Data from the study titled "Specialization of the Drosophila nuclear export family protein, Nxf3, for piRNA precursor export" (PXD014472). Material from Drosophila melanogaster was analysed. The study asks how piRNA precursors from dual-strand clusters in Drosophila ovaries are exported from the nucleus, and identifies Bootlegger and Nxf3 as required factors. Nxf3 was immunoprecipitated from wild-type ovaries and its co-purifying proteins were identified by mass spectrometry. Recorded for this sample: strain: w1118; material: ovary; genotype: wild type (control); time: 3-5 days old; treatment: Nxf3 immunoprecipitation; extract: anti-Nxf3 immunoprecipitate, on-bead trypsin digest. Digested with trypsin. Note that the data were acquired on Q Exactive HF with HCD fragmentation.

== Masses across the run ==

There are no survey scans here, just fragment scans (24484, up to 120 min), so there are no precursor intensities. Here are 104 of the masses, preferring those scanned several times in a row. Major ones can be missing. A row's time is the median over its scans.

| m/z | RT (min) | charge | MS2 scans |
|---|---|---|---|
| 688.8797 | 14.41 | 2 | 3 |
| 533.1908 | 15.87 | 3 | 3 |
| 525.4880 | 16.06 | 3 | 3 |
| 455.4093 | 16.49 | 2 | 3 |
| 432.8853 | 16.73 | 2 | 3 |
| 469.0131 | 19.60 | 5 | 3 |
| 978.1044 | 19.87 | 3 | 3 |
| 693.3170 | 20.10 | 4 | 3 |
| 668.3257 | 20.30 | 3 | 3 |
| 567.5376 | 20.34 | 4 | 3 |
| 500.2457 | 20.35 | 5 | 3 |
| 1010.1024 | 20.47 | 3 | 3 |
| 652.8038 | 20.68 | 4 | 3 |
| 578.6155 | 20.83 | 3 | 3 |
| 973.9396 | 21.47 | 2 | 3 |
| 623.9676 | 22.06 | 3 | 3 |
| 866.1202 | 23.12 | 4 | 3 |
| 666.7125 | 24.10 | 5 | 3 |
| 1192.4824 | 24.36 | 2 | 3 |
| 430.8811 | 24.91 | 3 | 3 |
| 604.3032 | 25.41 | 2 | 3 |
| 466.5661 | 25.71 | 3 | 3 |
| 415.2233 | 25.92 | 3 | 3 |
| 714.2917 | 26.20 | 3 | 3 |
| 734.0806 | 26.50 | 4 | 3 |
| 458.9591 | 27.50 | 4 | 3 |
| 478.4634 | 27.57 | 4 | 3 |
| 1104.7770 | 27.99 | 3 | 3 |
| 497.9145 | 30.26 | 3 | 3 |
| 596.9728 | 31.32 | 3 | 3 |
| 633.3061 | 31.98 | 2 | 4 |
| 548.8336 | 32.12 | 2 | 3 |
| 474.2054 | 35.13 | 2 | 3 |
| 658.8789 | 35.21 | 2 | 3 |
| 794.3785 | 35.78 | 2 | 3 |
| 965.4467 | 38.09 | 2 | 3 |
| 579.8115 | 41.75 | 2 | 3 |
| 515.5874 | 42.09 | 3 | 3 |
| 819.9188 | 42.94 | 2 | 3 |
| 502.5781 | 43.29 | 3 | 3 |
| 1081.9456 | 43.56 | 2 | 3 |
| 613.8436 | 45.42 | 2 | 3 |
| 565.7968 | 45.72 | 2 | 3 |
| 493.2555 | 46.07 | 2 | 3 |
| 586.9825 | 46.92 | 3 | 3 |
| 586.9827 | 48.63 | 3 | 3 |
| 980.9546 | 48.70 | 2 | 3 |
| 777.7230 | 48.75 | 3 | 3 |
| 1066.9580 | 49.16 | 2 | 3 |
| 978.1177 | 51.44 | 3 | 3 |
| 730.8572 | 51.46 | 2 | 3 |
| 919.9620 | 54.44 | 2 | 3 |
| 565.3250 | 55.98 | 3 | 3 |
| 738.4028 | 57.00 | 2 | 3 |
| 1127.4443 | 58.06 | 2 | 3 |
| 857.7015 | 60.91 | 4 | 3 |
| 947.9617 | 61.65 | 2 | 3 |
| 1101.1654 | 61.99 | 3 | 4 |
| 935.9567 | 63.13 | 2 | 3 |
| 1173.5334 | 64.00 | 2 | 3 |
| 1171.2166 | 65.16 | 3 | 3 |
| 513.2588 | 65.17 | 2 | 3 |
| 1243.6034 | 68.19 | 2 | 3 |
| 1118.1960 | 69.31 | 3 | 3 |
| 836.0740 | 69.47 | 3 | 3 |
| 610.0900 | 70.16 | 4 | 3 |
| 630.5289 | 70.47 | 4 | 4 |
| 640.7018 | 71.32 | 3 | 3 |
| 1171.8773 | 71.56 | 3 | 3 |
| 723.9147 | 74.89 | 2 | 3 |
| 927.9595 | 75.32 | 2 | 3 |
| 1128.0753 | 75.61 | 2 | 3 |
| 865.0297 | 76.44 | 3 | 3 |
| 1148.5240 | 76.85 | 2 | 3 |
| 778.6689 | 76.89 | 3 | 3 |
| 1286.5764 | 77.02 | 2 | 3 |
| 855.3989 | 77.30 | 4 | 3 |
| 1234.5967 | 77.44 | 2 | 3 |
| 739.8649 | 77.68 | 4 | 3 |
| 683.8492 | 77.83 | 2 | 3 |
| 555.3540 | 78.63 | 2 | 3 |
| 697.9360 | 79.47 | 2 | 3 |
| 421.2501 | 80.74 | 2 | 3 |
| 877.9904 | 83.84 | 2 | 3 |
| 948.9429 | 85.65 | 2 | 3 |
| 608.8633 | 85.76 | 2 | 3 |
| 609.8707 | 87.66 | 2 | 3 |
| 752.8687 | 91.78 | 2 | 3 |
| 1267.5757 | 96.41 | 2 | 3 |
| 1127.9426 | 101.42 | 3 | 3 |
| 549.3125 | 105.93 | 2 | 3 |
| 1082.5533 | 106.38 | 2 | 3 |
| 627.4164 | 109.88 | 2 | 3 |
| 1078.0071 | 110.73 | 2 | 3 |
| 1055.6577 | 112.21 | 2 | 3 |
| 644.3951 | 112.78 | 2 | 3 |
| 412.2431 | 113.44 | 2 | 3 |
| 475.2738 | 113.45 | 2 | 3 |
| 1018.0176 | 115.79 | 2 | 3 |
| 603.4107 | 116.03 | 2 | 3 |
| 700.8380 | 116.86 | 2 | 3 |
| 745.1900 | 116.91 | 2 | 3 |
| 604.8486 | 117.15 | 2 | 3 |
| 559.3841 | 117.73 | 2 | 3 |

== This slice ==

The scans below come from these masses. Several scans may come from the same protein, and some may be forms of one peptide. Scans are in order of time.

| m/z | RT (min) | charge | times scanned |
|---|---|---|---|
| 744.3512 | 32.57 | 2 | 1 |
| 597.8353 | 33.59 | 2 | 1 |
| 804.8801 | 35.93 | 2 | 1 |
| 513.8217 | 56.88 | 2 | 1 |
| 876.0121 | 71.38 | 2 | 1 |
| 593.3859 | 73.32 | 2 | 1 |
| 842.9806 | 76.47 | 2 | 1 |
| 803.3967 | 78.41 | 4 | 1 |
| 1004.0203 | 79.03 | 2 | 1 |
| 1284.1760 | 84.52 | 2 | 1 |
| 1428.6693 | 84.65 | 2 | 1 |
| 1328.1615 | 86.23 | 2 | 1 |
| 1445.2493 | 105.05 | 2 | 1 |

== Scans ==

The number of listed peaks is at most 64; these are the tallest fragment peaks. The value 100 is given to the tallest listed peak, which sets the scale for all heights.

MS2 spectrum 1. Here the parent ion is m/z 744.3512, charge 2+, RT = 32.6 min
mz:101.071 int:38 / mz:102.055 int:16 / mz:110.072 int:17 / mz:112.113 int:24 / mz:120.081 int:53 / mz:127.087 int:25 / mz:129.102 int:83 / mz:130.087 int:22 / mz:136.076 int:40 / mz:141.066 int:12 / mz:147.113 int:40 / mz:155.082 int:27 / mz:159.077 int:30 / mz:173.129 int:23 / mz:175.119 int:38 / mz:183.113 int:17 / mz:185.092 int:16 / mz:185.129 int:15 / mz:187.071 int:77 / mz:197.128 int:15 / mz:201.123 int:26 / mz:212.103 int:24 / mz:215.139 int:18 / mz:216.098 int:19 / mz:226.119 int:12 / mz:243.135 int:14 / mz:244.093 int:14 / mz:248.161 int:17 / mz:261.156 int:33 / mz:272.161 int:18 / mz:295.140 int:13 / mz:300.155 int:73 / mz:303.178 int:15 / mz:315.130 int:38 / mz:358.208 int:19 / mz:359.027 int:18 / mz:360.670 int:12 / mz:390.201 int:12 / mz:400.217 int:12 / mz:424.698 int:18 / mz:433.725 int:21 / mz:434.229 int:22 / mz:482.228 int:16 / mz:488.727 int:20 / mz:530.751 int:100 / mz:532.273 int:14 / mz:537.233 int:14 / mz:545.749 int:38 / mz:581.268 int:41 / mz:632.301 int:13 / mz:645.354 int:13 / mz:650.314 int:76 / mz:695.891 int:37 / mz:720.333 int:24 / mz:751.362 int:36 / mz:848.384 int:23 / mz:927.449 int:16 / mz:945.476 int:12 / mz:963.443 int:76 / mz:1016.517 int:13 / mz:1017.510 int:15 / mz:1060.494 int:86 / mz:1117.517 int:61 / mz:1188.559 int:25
Explained peaks: 147.113 = y1 +K, 261.156 = y3 +GG, 390.201 = y4 +E, 650.314 = y6 +PY, 751.362 = y7 +T, 963.443 = y9 +PD, 482.228 = y9++, 1060.494 = y10 +P, 530.751 = y10++, 1117.517 = y11 +G, 1188.559 = y12 +A, 187.071 = b2 +GE, 300.155 = b3 +I, 129.102 = y1-H2O, 130.087 = y1-NH3, 632.301 = y6-H2O, 848.384 = y8-H2O, 159.077 = a2, 272.161 = a3, 127.087 = internal GP-CO, 155.082 = internal GP, 185.129 = internal IA, 215.139 = internal EI-CO, 226.119 = internal AGP, 243.135 = internal EI, 244.093 = internal EGG, 102.055 = imm(E), 136.076 = imm(Y)
Leading candidate: GEIAGPPDTPYEGGK - 90%

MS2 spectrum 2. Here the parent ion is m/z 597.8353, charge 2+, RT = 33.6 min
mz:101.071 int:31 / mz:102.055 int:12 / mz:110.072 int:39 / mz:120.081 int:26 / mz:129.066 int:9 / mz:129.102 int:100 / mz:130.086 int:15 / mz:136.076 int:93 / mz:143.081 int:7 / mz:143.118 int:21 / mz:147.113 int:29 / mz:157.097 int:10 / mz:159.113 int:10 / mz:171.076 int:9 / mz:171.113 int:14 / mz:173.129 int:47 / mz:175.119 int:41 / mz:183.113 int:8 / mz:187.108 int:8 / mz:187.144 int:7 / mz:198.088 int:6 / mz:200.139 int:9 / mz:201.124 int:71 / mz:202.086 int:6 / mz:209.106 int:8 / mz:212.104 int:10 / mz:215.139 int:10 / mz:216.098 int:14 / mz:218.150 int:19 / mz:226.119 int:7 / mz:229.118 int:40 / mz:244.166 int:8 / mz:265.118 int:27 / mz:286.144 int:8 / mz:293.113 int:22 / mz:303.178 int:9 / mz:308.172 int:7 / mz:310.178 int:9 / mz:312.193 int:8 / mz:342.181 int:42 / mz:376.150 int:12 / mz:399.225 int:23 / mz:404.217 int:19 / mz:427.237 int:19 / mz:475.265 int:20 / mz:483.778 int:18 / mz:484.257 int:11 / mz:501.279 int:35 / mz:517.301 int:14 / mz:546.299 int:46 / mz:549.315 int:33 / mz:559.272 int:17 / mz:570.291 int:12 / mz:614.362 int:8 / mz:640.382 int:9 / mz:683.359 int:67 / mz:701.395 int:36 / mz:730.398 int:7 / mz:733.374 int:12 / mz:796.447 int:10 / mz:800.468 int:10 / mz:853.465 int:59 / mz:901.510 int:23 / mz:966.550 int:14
Explained peaks: 175.119 = y1 +R, 303.178 = y2 +Q, 475.265 = y4 +AT, 546.299 = y5 +A, 683.359 = y6 +H, 342.181 = y6++, 796.447 = y7 +I, 853.465 = y8 +G, 427.237 = y8++, 966.550 = y9 +I, 483.778 = y9++, 229.118 = b2 +DL, 399.225 = b4 +IG, 201.124 = a2, 308.172 = internal GIH, 101.071 = imm(Q), 110.072 = imm(H)
Leading candidate: DLIGIHAATQR - 99%

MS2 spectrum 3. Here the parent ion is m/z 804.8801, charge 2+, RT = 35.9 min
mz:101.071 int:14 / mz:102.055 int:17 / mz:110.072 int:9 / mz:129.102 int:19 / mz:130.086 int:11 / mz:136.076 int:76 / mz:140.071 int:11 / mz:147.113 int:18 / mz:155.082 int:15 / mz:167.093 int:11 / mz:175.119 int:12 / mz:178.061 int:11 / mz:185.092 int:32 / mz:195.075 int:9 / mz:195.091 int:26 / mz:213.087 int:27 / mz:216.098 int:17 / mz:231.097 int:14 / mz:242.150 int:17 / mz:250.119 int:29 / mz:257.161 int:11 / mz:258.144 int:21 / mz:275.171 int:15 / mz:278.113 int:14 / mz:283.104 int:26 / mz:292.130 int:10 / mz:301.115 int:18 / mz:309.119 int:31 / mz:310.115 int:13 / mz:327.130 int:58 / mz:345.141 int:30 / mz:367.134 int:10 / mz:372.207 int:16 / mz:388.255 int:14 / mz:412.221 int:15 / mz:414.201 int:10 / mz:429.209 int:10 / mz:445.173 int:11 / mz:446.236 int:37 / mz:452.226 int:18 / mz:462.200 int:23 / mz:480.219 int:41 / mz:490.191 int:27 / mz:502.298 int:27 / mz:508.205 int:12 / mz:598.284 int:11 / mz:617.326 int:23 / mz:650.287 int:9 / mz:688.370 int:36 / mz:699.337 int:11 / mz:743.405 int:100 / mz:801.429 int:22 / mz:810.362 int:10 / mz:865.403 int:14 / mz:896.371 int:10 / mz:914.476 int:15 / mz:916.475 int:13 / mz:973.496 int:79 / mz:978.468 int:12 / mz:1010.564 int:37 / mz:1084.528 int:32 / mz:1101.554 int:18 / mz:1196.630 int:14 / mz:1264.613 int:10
Explained peaks: 147.113 = y1 +K, 275.171 = y2 +Q, 388.255 = y3 +L, 502.298 = y4 +N, 617.326 = y5 +D, 916.475 = y8 +DIA, 973.496 = y9 +G, 1101.554 = y10 +Q, 1264.613 = y11 +Y, 231.097 = b2 +ET, 345.141 = b3 +N, 508.205 = b4 +Y, 129.102 = y1-H2O, 130.086 = y1-NH3, 257.161 = y2-H2O, 258.144 = y2-NH3, 1084.528 = y10-NH3, 213.087 = b2-H2O, 327.130 = b3-H2O, 490.191 = b4-H2O, 102.055 = a1, 216.098 = internal TN, 242.150 = internal LQ, 250.119 = internal NY-CO, 278.113 = internal NY, 292.130 = internal YQ, 301.115 = internal QGD, 414.201 = internal QGDI, 101.071 = imm(Q), 136.076 = imm(Y)
Leading candidate: ETNYQGDIADNLQK - 99%

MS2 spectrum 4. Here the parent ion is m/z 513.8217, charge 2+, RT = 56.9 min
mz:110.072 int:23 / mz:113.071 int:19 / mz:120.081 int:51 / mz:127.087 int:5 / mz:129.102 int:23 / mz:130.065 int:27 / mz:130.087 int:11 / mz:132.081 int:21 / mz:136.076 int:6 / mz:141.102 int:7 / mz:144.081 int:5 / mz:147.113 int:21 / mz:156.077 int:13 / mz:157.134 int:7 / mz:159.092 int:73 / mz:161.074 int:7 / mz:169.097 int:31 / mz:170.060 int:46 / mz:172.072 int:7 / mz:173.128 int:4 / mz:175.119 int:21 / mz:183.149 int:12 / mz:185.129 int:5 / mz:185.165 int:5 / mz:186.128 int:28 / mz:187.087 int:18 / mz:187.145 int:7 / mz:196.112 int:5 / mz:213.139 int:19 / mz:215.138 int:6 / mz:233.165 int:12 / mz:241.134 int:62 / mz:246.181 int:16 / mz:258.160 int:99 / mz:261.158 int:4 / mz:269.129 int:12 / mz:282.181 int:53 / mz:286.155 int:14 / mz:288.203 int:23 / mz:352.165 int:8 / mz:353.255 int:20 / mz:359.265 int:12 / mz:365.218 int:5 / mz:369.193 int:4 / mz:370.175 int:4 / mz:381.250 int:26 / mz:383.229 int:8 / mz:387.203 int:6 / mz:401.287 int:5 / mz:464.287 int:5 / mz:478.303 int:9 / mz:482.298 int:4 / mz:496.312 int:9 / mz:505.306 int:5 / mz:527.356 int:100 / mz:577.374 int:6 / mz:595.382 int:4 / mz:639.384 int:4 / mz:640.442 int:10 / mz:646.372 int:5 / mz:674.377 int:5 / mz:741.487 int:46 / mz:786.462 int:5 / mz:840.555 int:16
Explained peaks: 147.113 = y1 +K, 246.181 = y2 +V, 359.265 = y3 +L, 527.356 = y5 +PA, 640.442 = y6 +I, 741.487 = y7 +T, 840.555 = y8 +V, 286.155 = b2 +WV, 387.203 = b3 +T, 129.102 = y1-H2O, 130.087 = y1-NH3, 369.193 = b3-H2O, 258.160 = a2, 505.306 = parent-NH3++, 282.181 = internal IPA, 381.250 = internal PALV, 383.229 = internal TIPA, 159.092 = imm(W)
Leading candidate: WVTIPALVK - 99%

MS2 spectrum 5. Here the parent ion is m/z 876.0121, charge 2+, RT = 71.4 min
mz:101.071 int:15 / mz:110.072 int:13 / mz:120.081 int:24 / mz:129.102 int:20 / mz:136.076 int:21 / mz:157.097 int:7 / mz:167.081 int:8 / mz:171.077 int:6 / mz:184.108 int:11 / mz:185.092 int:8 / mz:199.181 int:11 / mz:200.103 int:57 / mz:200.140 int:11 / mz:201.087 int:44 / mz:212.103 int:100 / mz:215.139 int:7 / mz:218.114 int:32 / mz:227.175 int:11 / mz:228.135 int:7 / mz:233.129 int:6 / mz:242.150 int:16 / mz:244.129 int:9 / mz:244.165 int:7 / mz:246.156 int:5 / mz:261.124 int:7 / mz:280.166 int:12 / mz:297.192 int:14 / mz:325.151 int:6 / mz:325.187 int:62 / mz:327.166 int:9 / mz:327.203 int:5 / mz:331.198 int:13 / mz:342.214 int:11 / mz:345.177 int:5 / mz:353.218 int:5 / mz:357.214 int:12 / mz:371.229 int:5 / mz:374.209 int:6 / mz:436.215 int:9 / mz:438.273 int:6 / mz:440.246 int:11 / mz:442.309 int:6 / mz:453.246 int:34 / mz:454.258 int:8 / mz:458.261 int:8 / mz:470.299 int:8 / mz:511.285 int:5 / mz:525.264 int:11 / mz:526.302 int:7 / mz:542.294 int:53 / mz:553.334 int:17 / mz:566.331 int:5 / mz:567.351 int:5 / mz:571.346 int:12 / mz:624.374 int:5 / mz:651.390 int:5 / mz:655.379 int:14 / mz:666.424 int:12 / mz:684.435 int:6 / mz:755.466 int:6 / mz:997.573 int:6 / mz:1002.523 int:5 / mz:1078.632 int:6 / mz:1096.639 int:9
Explained peaks: 218.114 = y2 +QA, 331.198 = y3 +I, 542.294 = y5 +PN, 655.379 = y6 +L, 227.175 = b2 +LL, 371.229 = b4 +SG, 470.299 = b5 +V, 571.346 = b6 +T, 684.435 = b7 +I, 755.466 = b8 +A, 997.573 = b11 +QGG, 1096.639 = b12 +V, 200.103 = y2-H2O, 201.087 = y2-NH3, 525.264 = y5-NH3, 353.218 = b4-H2O, 553.334 = b6-H2O, 666.424 = b7-H2O, 1078.632 = b12-H2O, 199.181 = a2, 244.129 = internal SGV, 325.187 = internal LPN, 327.203 = internal GGVL, 345.177 = internal SGVT, 357.214 = internal LSGV, 438.273 = internal LPNI, 453.246 = internal PNIQ, 101.071 = imm(Q)
Leading candidate: LLSGVTIAQGGVLPNIQA - 99%

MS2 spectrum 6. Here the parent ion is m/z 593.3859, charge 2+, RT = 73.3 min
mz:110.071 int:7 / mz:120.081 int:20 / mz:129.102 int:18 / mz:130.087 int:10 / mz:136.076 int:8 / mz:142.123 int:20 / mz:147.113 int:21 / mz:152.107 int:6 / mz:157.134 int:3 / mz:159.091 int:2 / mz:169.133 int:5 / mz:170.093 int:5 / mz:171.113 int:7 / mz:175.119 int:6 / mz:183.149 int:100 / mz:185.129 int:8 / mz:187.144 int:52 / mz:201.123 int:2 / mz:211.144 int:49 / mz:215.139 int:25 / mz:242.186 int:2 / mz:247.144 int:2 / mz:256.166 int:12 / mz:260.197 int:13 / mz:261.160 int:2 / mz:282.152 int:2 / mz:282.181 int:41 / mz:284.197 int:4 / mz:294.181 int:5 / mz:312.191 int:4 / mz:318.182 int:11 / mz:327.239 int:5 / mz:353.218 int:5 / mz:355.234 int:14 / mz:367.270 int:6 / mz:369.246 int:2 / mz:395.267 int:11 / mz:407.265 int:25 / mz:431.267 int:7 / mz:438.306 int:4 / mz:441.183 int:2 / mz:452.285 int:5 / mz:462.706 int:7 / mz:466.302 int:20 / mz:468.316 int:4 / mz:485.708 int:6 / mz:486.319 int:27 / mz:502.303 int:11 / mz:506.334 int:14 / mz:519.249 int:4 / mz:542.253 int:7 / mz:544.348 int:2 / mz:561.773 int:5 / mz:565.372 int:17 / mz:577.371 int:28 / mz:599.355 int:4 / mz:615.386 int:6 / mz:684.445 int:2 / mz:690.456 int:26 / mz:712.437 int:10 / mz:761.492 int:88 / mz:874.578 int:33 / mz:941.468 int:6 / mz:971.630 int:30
Explained peaks: 147.113 = y1 +K, 260.197 = y2 +L, 407.265 = y3 +F, 506.334 = y4 +V, 577.371 = y5 +A, 690.456 = y6 +I, 761.492 = y7 +A, 874.578 = y8 +L, 971.630 = y9 +P, 486.319 = y9++, 215.139 = b2 +IT, 312.191 = b3 +P, 129.102 = y1-H2O, 130.087 = y1-NH3, 242.186 = y2-H2O, 294.181 = b3-H2O, 187.144 = a2, 284.197 = a3, 157.134 = internal LA-CO, 171.113 = internal AV, 183.149 = internal PL-CO, 185.129 = internal LA, 211.144 = internal PL, 247.144 = internal VF, 256.166 = internal AIA, 261.160 = internal FL, 282.181 = internal PLA, 318.182 = internal AVF, 355.234 = internal AIAV, 395.267 = internal PLAI, 431.267 = internal IAVF, 466.302 = internal PLAIA, 565.372 = internal PLAIAV, 120.081 = imm(F)
Leading candidate: ITPLAIAVFLK - 99%

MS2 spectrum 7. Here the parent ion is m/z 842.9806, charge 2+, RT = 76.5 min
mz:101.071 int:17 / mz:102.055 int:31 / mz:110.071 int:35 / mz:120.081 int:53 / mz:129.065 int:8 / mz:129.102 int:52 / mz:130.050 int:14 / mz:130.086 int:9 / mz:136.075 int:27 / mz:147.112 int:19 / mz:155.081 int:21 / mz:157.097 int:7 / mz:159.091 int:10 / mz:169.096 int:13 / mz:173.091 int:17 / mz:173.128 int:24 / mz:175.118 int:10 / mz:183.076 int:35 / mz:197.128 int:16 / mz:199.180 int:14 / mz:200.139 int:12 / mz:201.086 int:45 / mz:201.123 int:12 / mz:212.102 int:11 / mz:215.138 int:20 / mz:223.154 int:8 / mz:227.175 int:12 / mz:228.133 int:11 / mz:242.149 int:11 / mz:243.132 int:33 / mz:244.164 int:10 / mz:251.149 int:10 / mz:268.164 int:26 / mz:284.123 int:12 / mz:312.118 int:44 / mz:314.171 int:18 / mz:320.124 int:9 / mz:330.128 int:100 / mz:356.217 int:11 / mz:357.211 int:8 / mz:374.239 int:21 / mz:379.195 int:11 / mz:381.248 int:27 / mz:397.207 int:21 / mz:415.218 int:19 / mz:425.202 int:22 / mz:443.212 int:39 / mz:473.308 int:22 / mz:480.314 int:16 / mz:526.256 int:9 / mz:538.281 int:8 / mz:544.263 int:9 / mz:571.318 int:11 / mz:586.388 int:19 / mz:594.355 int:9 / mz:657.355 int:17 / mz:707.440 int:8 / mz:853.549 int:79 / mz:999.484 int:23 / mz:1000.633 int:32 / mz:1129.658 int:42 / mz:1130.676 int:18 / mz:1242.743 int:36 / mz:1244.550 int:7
Explained peaks: 147.112 = y1 +K, 374.239 = y3 +NL, 473.308 = y4 +V, 586.388 = y5 +L, 853.549 = y8 +PAV, 1129.658 = y10 +EF, 1242.743 = y11 +I, 201.086 = b2 +EA, 330.128 = b3 +E, 443.212 = b4 +I, 129.102 = y1-H2O, 130.086 = y1-NH3, 357.211 = y3-NH3, 183.076 = b2-H2O, 312.118 = b3-H2O, 425.202 = b4-H2O, 538.281 = b5-H2O, 102.055 = a1, 173.091 = a2, 415.218 = a4, 169.096 = internal PA, 199.180 = internal II-CO, 200.139 = internal NL-CO, 215.138 = internal EI-CO, 227.175 = internal II, 228.133 = internal NL, 243.132 = internal EI, 268.164 = internal PAV, 314.171 = internal AEI, 356.217 = internal EII, 381.248 = internal PAVL, 480.314 = internal PAVLV, 594.355 = internal PAVLVN, 120.081 = imm(F)
Leading candidate: EAEIIEFPAVLVNLK - 99%

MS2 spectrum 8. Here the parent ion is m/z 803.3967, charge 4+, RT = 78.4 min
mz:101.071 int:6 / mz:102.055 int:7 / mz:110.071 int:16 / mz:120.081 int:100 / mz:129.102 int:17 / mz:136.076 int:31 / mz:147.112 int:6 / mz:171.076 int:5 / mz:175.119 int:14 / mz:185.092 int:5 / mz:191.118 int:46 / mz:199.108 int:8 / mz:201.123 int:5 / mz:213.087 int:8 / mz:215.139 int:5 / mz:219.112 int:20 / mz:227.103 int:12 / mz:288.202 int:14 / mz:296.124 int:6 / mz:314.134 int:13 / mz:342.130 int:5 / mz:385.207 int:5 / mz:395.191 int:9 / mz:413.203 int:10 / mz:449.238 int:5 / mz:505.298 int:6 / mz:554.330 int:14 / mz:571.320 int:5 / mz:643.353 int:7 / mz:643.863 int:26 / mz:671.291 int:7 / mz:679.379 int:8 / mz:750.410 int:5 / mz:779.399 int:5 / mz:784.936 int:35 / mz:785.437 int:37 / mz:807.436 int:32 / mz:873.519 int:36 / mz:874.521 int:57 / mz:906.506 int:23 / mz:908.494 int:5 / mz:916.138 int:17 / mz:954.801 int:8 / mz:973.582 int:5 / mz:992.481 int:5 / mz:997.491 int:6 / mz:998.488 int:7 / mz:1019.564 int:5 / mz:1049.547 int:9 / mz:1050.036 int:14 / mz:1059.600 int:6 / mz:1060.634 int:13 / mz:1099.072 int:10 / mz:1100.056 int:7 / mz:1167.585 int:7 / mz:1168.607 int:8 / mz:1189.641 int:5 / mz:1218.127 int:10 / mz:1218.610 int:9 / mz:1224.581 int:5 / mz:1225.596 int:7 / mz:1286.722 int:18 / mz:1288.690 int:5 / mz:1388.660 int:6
Explained peaks: 175.119 = y1 +R, 288.202 = y2 +L, 784.936 = y13++, 1049.547 = y18++, 1099.072 = y19++ +V, 1167.585 = y20++ +H, 1218.127 = y21++ +T, 916.138 = y24+++ +PDV, 997.491 = y26+++ +ED, 219.112 = b2 +AF, 191.118 = a2, 342.130 = internal EDP, 413.203 = internal PDVT, 102.055 = imm(E), 110.071 = imm(H), 120.081 = imm(F), 785.437 = y13++ isotope
Leading candidate: AFEDPDVTHVEGEVDPVRDLEIISEELR selected as M+2 - 90%

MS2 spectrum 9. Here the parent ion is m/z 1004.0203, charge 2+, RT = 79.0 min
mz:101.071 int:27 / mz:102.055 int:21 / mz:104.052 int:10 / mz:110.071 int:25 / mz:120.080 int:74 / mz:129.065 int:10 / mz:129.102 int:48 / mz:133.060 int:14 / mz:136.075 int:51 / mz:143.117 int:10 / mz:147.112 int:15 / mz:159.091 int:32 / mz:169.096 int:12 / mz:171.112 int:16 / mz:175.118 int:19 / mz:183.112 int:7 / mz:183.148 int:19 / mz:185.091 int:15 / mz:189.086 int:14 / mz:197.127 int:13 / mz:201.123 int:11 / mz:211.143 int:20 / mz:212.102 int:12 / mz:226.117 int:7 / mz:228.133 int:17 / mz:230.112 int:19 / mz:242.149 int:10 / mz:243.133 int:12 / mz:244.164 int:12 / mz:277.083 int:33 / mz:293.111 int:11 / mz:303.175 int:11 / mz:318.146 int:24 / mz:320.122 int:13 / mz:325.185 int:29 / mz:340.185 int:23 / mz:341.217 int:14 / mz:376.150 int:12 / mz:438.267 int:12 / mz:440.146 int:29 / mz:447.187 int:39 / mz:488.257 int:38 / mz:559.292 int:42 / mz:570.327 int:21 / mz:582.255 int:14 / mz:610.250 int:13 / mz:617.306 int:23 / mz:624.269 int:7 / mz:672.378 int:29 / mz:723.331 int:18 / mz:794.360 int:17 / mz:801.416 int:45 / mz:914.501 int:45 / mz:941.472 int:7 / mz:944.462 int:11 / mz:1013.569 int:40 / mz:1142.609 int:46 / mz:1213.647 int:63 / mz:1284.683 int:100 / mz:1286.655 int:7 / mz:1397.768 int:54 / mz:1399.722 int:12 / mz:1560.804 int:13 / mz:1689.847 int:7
Explained peaks: 175.118 = y1 +R, 488.257 = y5, 559.292 = y6 +A, 672.378 = y7 +L, 801.416 = y8 +E, 914.501 = y9 +L, 1013.569 = y10 +V, 1142.609 = y11 +E, 1213.647 = y12 +A, 1284.683 = y13 +A, 1397.768 = y14 +L, 171.112 = b2 +AV, 318.146 = b3 +M(ox), 447.187 = b4 +E, 610.250 = b5 +Y, 723.331 = b6 +L, 143.117 = a2, 582.255 = a5, 101.071 = internal AG-CO, 129.065 = internal AG, 242.149 = internal LAG, 243.133 = internal LE, 277.083 = internal M(ox)E, 293.111 = internal EY, 376.150 = internal VM(ox)E, 440.146 = internal M(ox)EY, 102.055 = imm(E), 104.052 = imm(M), 136.075 = imm(Y)
Leading candidate: AVM(ox)EYLAAEVLELAGNAAR - 99%

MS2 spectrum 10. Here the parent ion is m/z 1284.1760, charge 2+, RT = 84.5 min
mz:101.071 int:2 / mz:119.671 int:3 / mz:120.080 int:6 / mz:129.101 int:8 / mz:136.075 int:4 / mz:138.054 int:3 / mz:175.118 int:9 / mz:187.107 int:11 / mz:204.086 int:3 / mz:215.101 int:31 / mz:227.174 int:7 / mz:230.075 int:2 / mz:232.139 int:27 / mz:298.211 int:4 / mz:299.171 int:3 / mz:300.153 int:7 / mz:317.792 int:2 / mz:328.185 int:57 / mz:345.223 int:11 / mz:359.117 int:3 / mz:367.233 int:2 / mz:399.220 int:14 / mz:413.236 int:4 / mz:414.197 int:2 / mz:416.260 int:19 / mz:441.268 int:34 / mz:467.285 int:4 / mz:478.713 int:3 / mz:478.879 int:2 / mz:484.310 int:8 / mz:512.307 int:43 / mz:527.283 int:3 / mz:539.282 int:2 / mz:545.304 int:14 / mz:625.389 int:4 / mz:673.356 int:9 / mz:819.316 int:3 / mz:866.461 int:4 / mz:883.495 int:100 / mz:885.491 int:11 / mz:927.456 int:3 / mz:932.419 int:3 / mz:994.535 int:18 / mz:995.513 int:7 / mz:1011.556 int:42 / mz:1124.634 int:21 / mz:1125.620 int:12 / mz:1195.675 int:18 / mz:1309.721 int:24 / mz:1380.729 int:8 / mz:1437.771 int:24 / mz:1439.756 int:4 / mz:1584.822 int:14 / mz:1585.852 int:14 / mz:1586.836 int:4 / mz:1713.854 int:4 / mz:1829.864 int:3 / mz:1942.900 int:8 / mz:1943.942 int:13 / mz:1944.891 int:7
Explained peaks: 175.118 = y1 +R, 232.139 = y2 +G, 345.223 = y3 +L, 416.260 = y4 +A, 545.304 = y5 +E, 673.356 = y6 +Q, 883.495 = y8 +PL, 1011.556 = y9 +Q, 1124.634 = y10 +I, 1195.675 = y11 +A, 1309.721 = y12 +N, 1437.771 = y14 +GA, 215.101 = b2 +DV, 328.185 = b3 +L, 441.268 = b4 +L, 512.307 = b5 +A, 625.389 = b6 +I, 866.461 = y8-NH3, 994.535 = y9-NH3, 187.107 = a2, 484.310 = a5, 227.174 = internal LL, 230.075 = internal ND, 298.211 = internal LLA, 299.171 = internal AIN, 359.117 = internal NDE, 414.197 = internal AIND, 539.282 = internal PLQEA, 101.071 = imm(Q), 120.080 = imm(F)
Leading candidate: DVLLAINDEFGANAIQPLQEALGR - 99%

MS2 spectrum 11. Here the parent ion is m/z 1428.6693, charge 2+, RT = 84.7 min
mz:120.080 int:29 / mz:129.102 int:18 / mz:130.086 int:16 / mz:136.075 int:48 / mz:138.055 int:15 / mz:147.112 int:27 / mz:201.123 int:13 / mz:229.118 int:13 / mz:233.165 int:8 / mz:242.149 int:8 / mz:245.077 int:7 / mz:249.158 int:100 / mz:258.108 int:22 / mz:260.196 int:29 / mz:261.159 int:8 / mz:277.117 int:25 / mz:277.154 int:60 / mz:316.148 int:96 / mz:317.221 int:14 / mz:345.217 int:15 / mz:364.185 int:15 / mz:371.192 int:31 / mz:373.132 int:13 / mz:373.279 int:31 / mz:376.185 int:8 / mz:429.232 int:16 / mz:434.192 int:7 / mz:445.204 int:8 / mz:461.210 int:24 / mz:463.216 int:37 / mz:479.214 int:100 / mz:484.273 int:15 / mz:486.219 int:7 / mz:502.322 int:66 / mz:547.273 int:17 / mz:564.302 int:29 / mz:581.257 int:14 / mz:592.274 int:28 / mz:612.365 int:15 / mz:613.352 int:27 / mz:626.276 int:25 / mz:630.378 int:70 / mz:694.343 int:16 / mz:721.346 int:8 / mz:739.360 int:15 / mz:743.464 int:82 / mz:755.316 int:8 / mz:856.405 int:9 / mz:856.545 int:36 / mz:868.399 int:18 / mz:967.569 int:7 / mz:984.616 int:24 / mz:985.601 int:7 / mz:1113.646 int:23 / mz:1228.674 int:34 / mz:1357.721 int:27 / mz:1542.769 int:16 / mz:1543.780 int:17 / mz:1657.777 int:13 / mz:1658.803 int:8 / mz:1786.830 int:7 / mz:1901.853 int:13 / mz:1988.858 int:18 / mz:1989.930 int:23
Explained peaks: 147.112 = y1 +K, 260.196 = y2 +L, 373.279 = y3 +L, 502.322 = y4 +E, 630.378 = y5 +Q, 743.464 = y6 +L, 856.545 = y7 +L, 1113.646 = y9 +EQ, 1228.674 = y10 +D, 1357.721 = y11 +E, 277.154 = b2 +YI, 364.185 = b3 +S, 479.214 = b4 +D, 739.360 = b6 +LF, 868.399 = b7 +E, 129.102 = y1-H2O, 130.086 = y1-NH3, 612.365 = y5-H2O, 613.352 = y5-NH3, 967.569 = y8-NH3, 721.346 = b6-H2O, 249.158 = a2, 201.123 = internal IS, 229.118 = internal DL, 233.165 = internal LF-CO, 242.149 = internal QL, 245.077 = internal DE, 258.108 = internal EQ, 261.159 = internal LF, 277.117 = internal FE, 316.148 = internal ISD, 371.192 = internal EQL, 373.132 = internal DEQ, 376.185 = internal DLF, 429.232 = internal ISDL, 463.216 = internal SDLF, 484.273 = internal EQLL, 486.219 = internal DEQL, 120.080 = imm(F), 136.075 = imm(Y)
Leading candidate: YISDLFESDEDNAEDEQLLQELLK - 99%

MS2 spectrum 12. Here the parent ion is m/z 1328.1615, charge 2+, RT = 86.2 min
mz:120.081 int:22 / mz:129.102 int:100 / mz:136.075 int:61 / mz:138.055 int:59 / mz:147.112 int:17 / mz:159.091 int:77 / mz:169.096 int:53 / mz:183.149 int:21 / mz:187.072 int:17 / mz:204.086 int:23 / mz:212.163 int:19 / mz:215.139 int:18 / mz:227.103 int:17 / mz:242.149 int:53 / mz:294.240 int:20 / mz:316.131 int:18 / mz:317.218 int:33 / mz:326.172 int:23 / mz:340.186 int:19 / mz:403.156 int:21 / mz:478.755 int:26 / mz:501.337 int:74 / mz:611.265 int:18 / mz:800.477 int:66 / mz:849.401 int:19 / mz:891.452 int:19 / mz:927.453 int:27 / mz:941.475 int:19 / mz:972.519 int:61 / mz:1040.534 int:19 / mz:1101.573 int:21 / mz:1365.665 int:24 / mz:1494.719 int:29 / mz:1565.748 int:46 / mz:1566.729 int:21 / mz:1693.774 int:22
Explained peaks: 147.112 = y1 +K, 317.218 = y3 +GL, 501.337 = y5 +AL, 800.477 = y8 +ALD, 972.519 = y10 +GD, 1101.573 = y11 +E, 1365.665 = y13 +YT, 1494.719 = y14 +E, 1565.748 = y15 +A, 316.131 = b2 +WE, 403.156 = b3 +S, 849.401 = b7, 129.102 = y1-H2O, 242.149 = internal LQ, 136.075 = imm(Y), 159.091 = imm(W)
Leading candidate: WESYLGLLQAEYTEGDALDALGLK - 99%

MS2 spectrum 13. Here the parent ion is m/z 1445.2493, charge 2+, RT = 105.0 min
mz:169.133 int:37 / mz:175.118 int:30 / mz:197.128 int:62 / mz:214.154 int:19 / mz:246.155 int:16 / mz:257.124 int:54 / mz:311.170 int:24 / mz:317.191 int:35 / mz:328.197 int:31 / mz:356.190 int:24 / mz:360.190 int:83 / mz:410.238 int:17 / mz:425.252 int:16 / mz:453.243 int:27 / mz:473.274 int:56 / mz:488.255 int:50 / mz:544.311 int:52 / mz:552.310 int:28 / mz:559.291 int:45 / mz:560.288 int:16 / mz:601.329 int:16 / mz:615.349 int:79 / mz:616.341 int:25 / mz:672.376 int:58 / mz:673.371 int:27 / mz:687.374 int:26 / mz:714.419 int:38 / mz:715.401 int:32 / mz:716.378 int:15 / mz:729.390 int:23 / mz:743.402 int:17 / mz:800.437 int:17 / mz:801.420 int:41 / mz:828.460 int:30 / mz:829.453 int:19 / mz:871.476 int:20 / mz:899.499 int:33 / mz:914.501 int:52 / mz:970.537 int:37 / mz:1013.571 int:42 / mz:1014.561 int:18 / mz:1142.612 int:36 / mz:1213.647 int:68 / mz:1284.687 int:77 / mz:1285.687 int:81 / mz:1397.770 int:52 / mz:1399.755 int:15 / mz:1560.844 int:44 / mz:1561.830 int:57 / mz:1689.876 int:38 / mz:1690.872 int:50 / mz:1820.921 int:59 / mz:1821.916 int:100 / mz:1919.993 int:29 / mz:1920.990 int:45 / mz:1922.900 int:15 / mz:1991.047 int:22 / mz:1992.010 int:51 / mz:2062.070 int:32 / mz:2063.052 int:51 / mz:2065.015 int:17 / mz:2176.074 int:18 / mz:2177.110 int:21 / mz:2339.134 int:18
Compared with scan 9, this peptide measures about 882.46 Da heavier. Recurring here: that scan's y7, y8, y9, y10, y11, y12, y13 and y14.
Explained peaks: 175.118 = y1 +R, 246.155 = y2 +A, 317.191 = y3 +A, 488.255 = y5 +GN, 559.291 = y6 +A, 672.376 = y7 +L, 801.420 = y8 +E, 914.501 = y9 +L, 1013.571 = y10 +V, 1142.612 = y11 +E, 1213.647 = y12 +A, 1284.687 = y13 +A, 1397.770 = y14 +L, 1560.844 = y15 +Y, 1689.876 = y16 +E, 1820.921 = y17 +M, 1919.993 = y18 +V, 1991.047 = y19 +A, 2062.070 = y20 +A, 356.190 = b5, 453.243 = b6 +P, 552.310 = b7 +V, 828.460 = b9 +YL, 899.499 = b10 +A, 970.537 = b11 +A, 328.197 = a5, 425.252 = a6, 169.133 = internal PV-CO, 197.128 = internal PV, 257.124 = internal NAA, 360.190 = internal PVY, 473.274 = internal PVYL, 544.311 = internal PVYLA, 615.349 = internal PVYLAA, 1285.687 = y13 isotope, 1690.872 = y16 isotope, 1821.916 = y17 isotope, 1920.990 = y18 isotope
Leading candidate: VGAGAPVYLAAVMEYLAAEVLELAGNAAR - 90%

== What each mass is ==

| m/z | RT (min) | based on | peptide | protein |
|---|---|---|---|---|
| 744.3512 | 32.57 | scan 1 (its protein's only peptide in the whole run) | GEIAGPPDTPYEGGK | Ubc4 (rests on one peptide) |
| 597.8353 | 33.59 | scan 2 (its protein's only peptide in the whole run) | DLIGIHAATQR | eIF2B-gamma-RA (rests on one peptide) |
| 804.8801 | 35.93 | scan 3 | ETNYQGDIADNLQK | Ipo9 |
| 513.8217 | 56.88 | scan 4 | WVTIPALVK | Ipo9 |
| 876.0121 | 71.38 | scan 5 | LLSGVTIAQGGVLPNIQA | His2A |
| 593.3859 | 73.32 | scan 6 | ITPLAIAVFLK | Ipo9 |
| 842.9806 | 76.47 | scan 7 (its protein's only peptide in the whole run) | EAEIIEFPAVLVNLK | Snp (rests on one peptide) |
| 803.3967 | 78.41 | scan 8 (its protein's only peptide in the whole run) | AFEDPDVTHVEGEVDPVRDLEIISEELR selected as M+2 | CG1354 (rests on one peptide) |
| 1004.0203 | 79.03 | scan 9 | AVM(ox)EYLAAEVLELAGNAAR | His2A |
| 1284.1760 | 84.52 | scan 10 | DVLLAINDEFGANAIQPLQEALGR | Ipo9 |
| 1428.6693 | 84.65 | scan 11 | YISDLFESDEDNAEDEQLLQELLK | Ipo9 |
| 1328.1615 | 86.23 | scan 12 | WESYLGLLQAEYTEGDALDALGLK | Polr2L |
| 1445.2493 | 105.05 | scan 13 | VGAGAPVYLAAVMEYLAAEVLELAGNAAR | His2A |

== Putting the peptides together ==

- Scans 3, 4, 6, 10 and 11: 5 peptides of Importin-9 (Ipo9, Q9VGP4). These scans cover residues 398-421, 598-608, 898-906 and 948-985 of its 1018 residues.
- Scans 5, 9 and 13: 3 peptides of Histone H2A (His2A, P84051). These scans cover residues 43-71 and 96-113 of its 124 residues.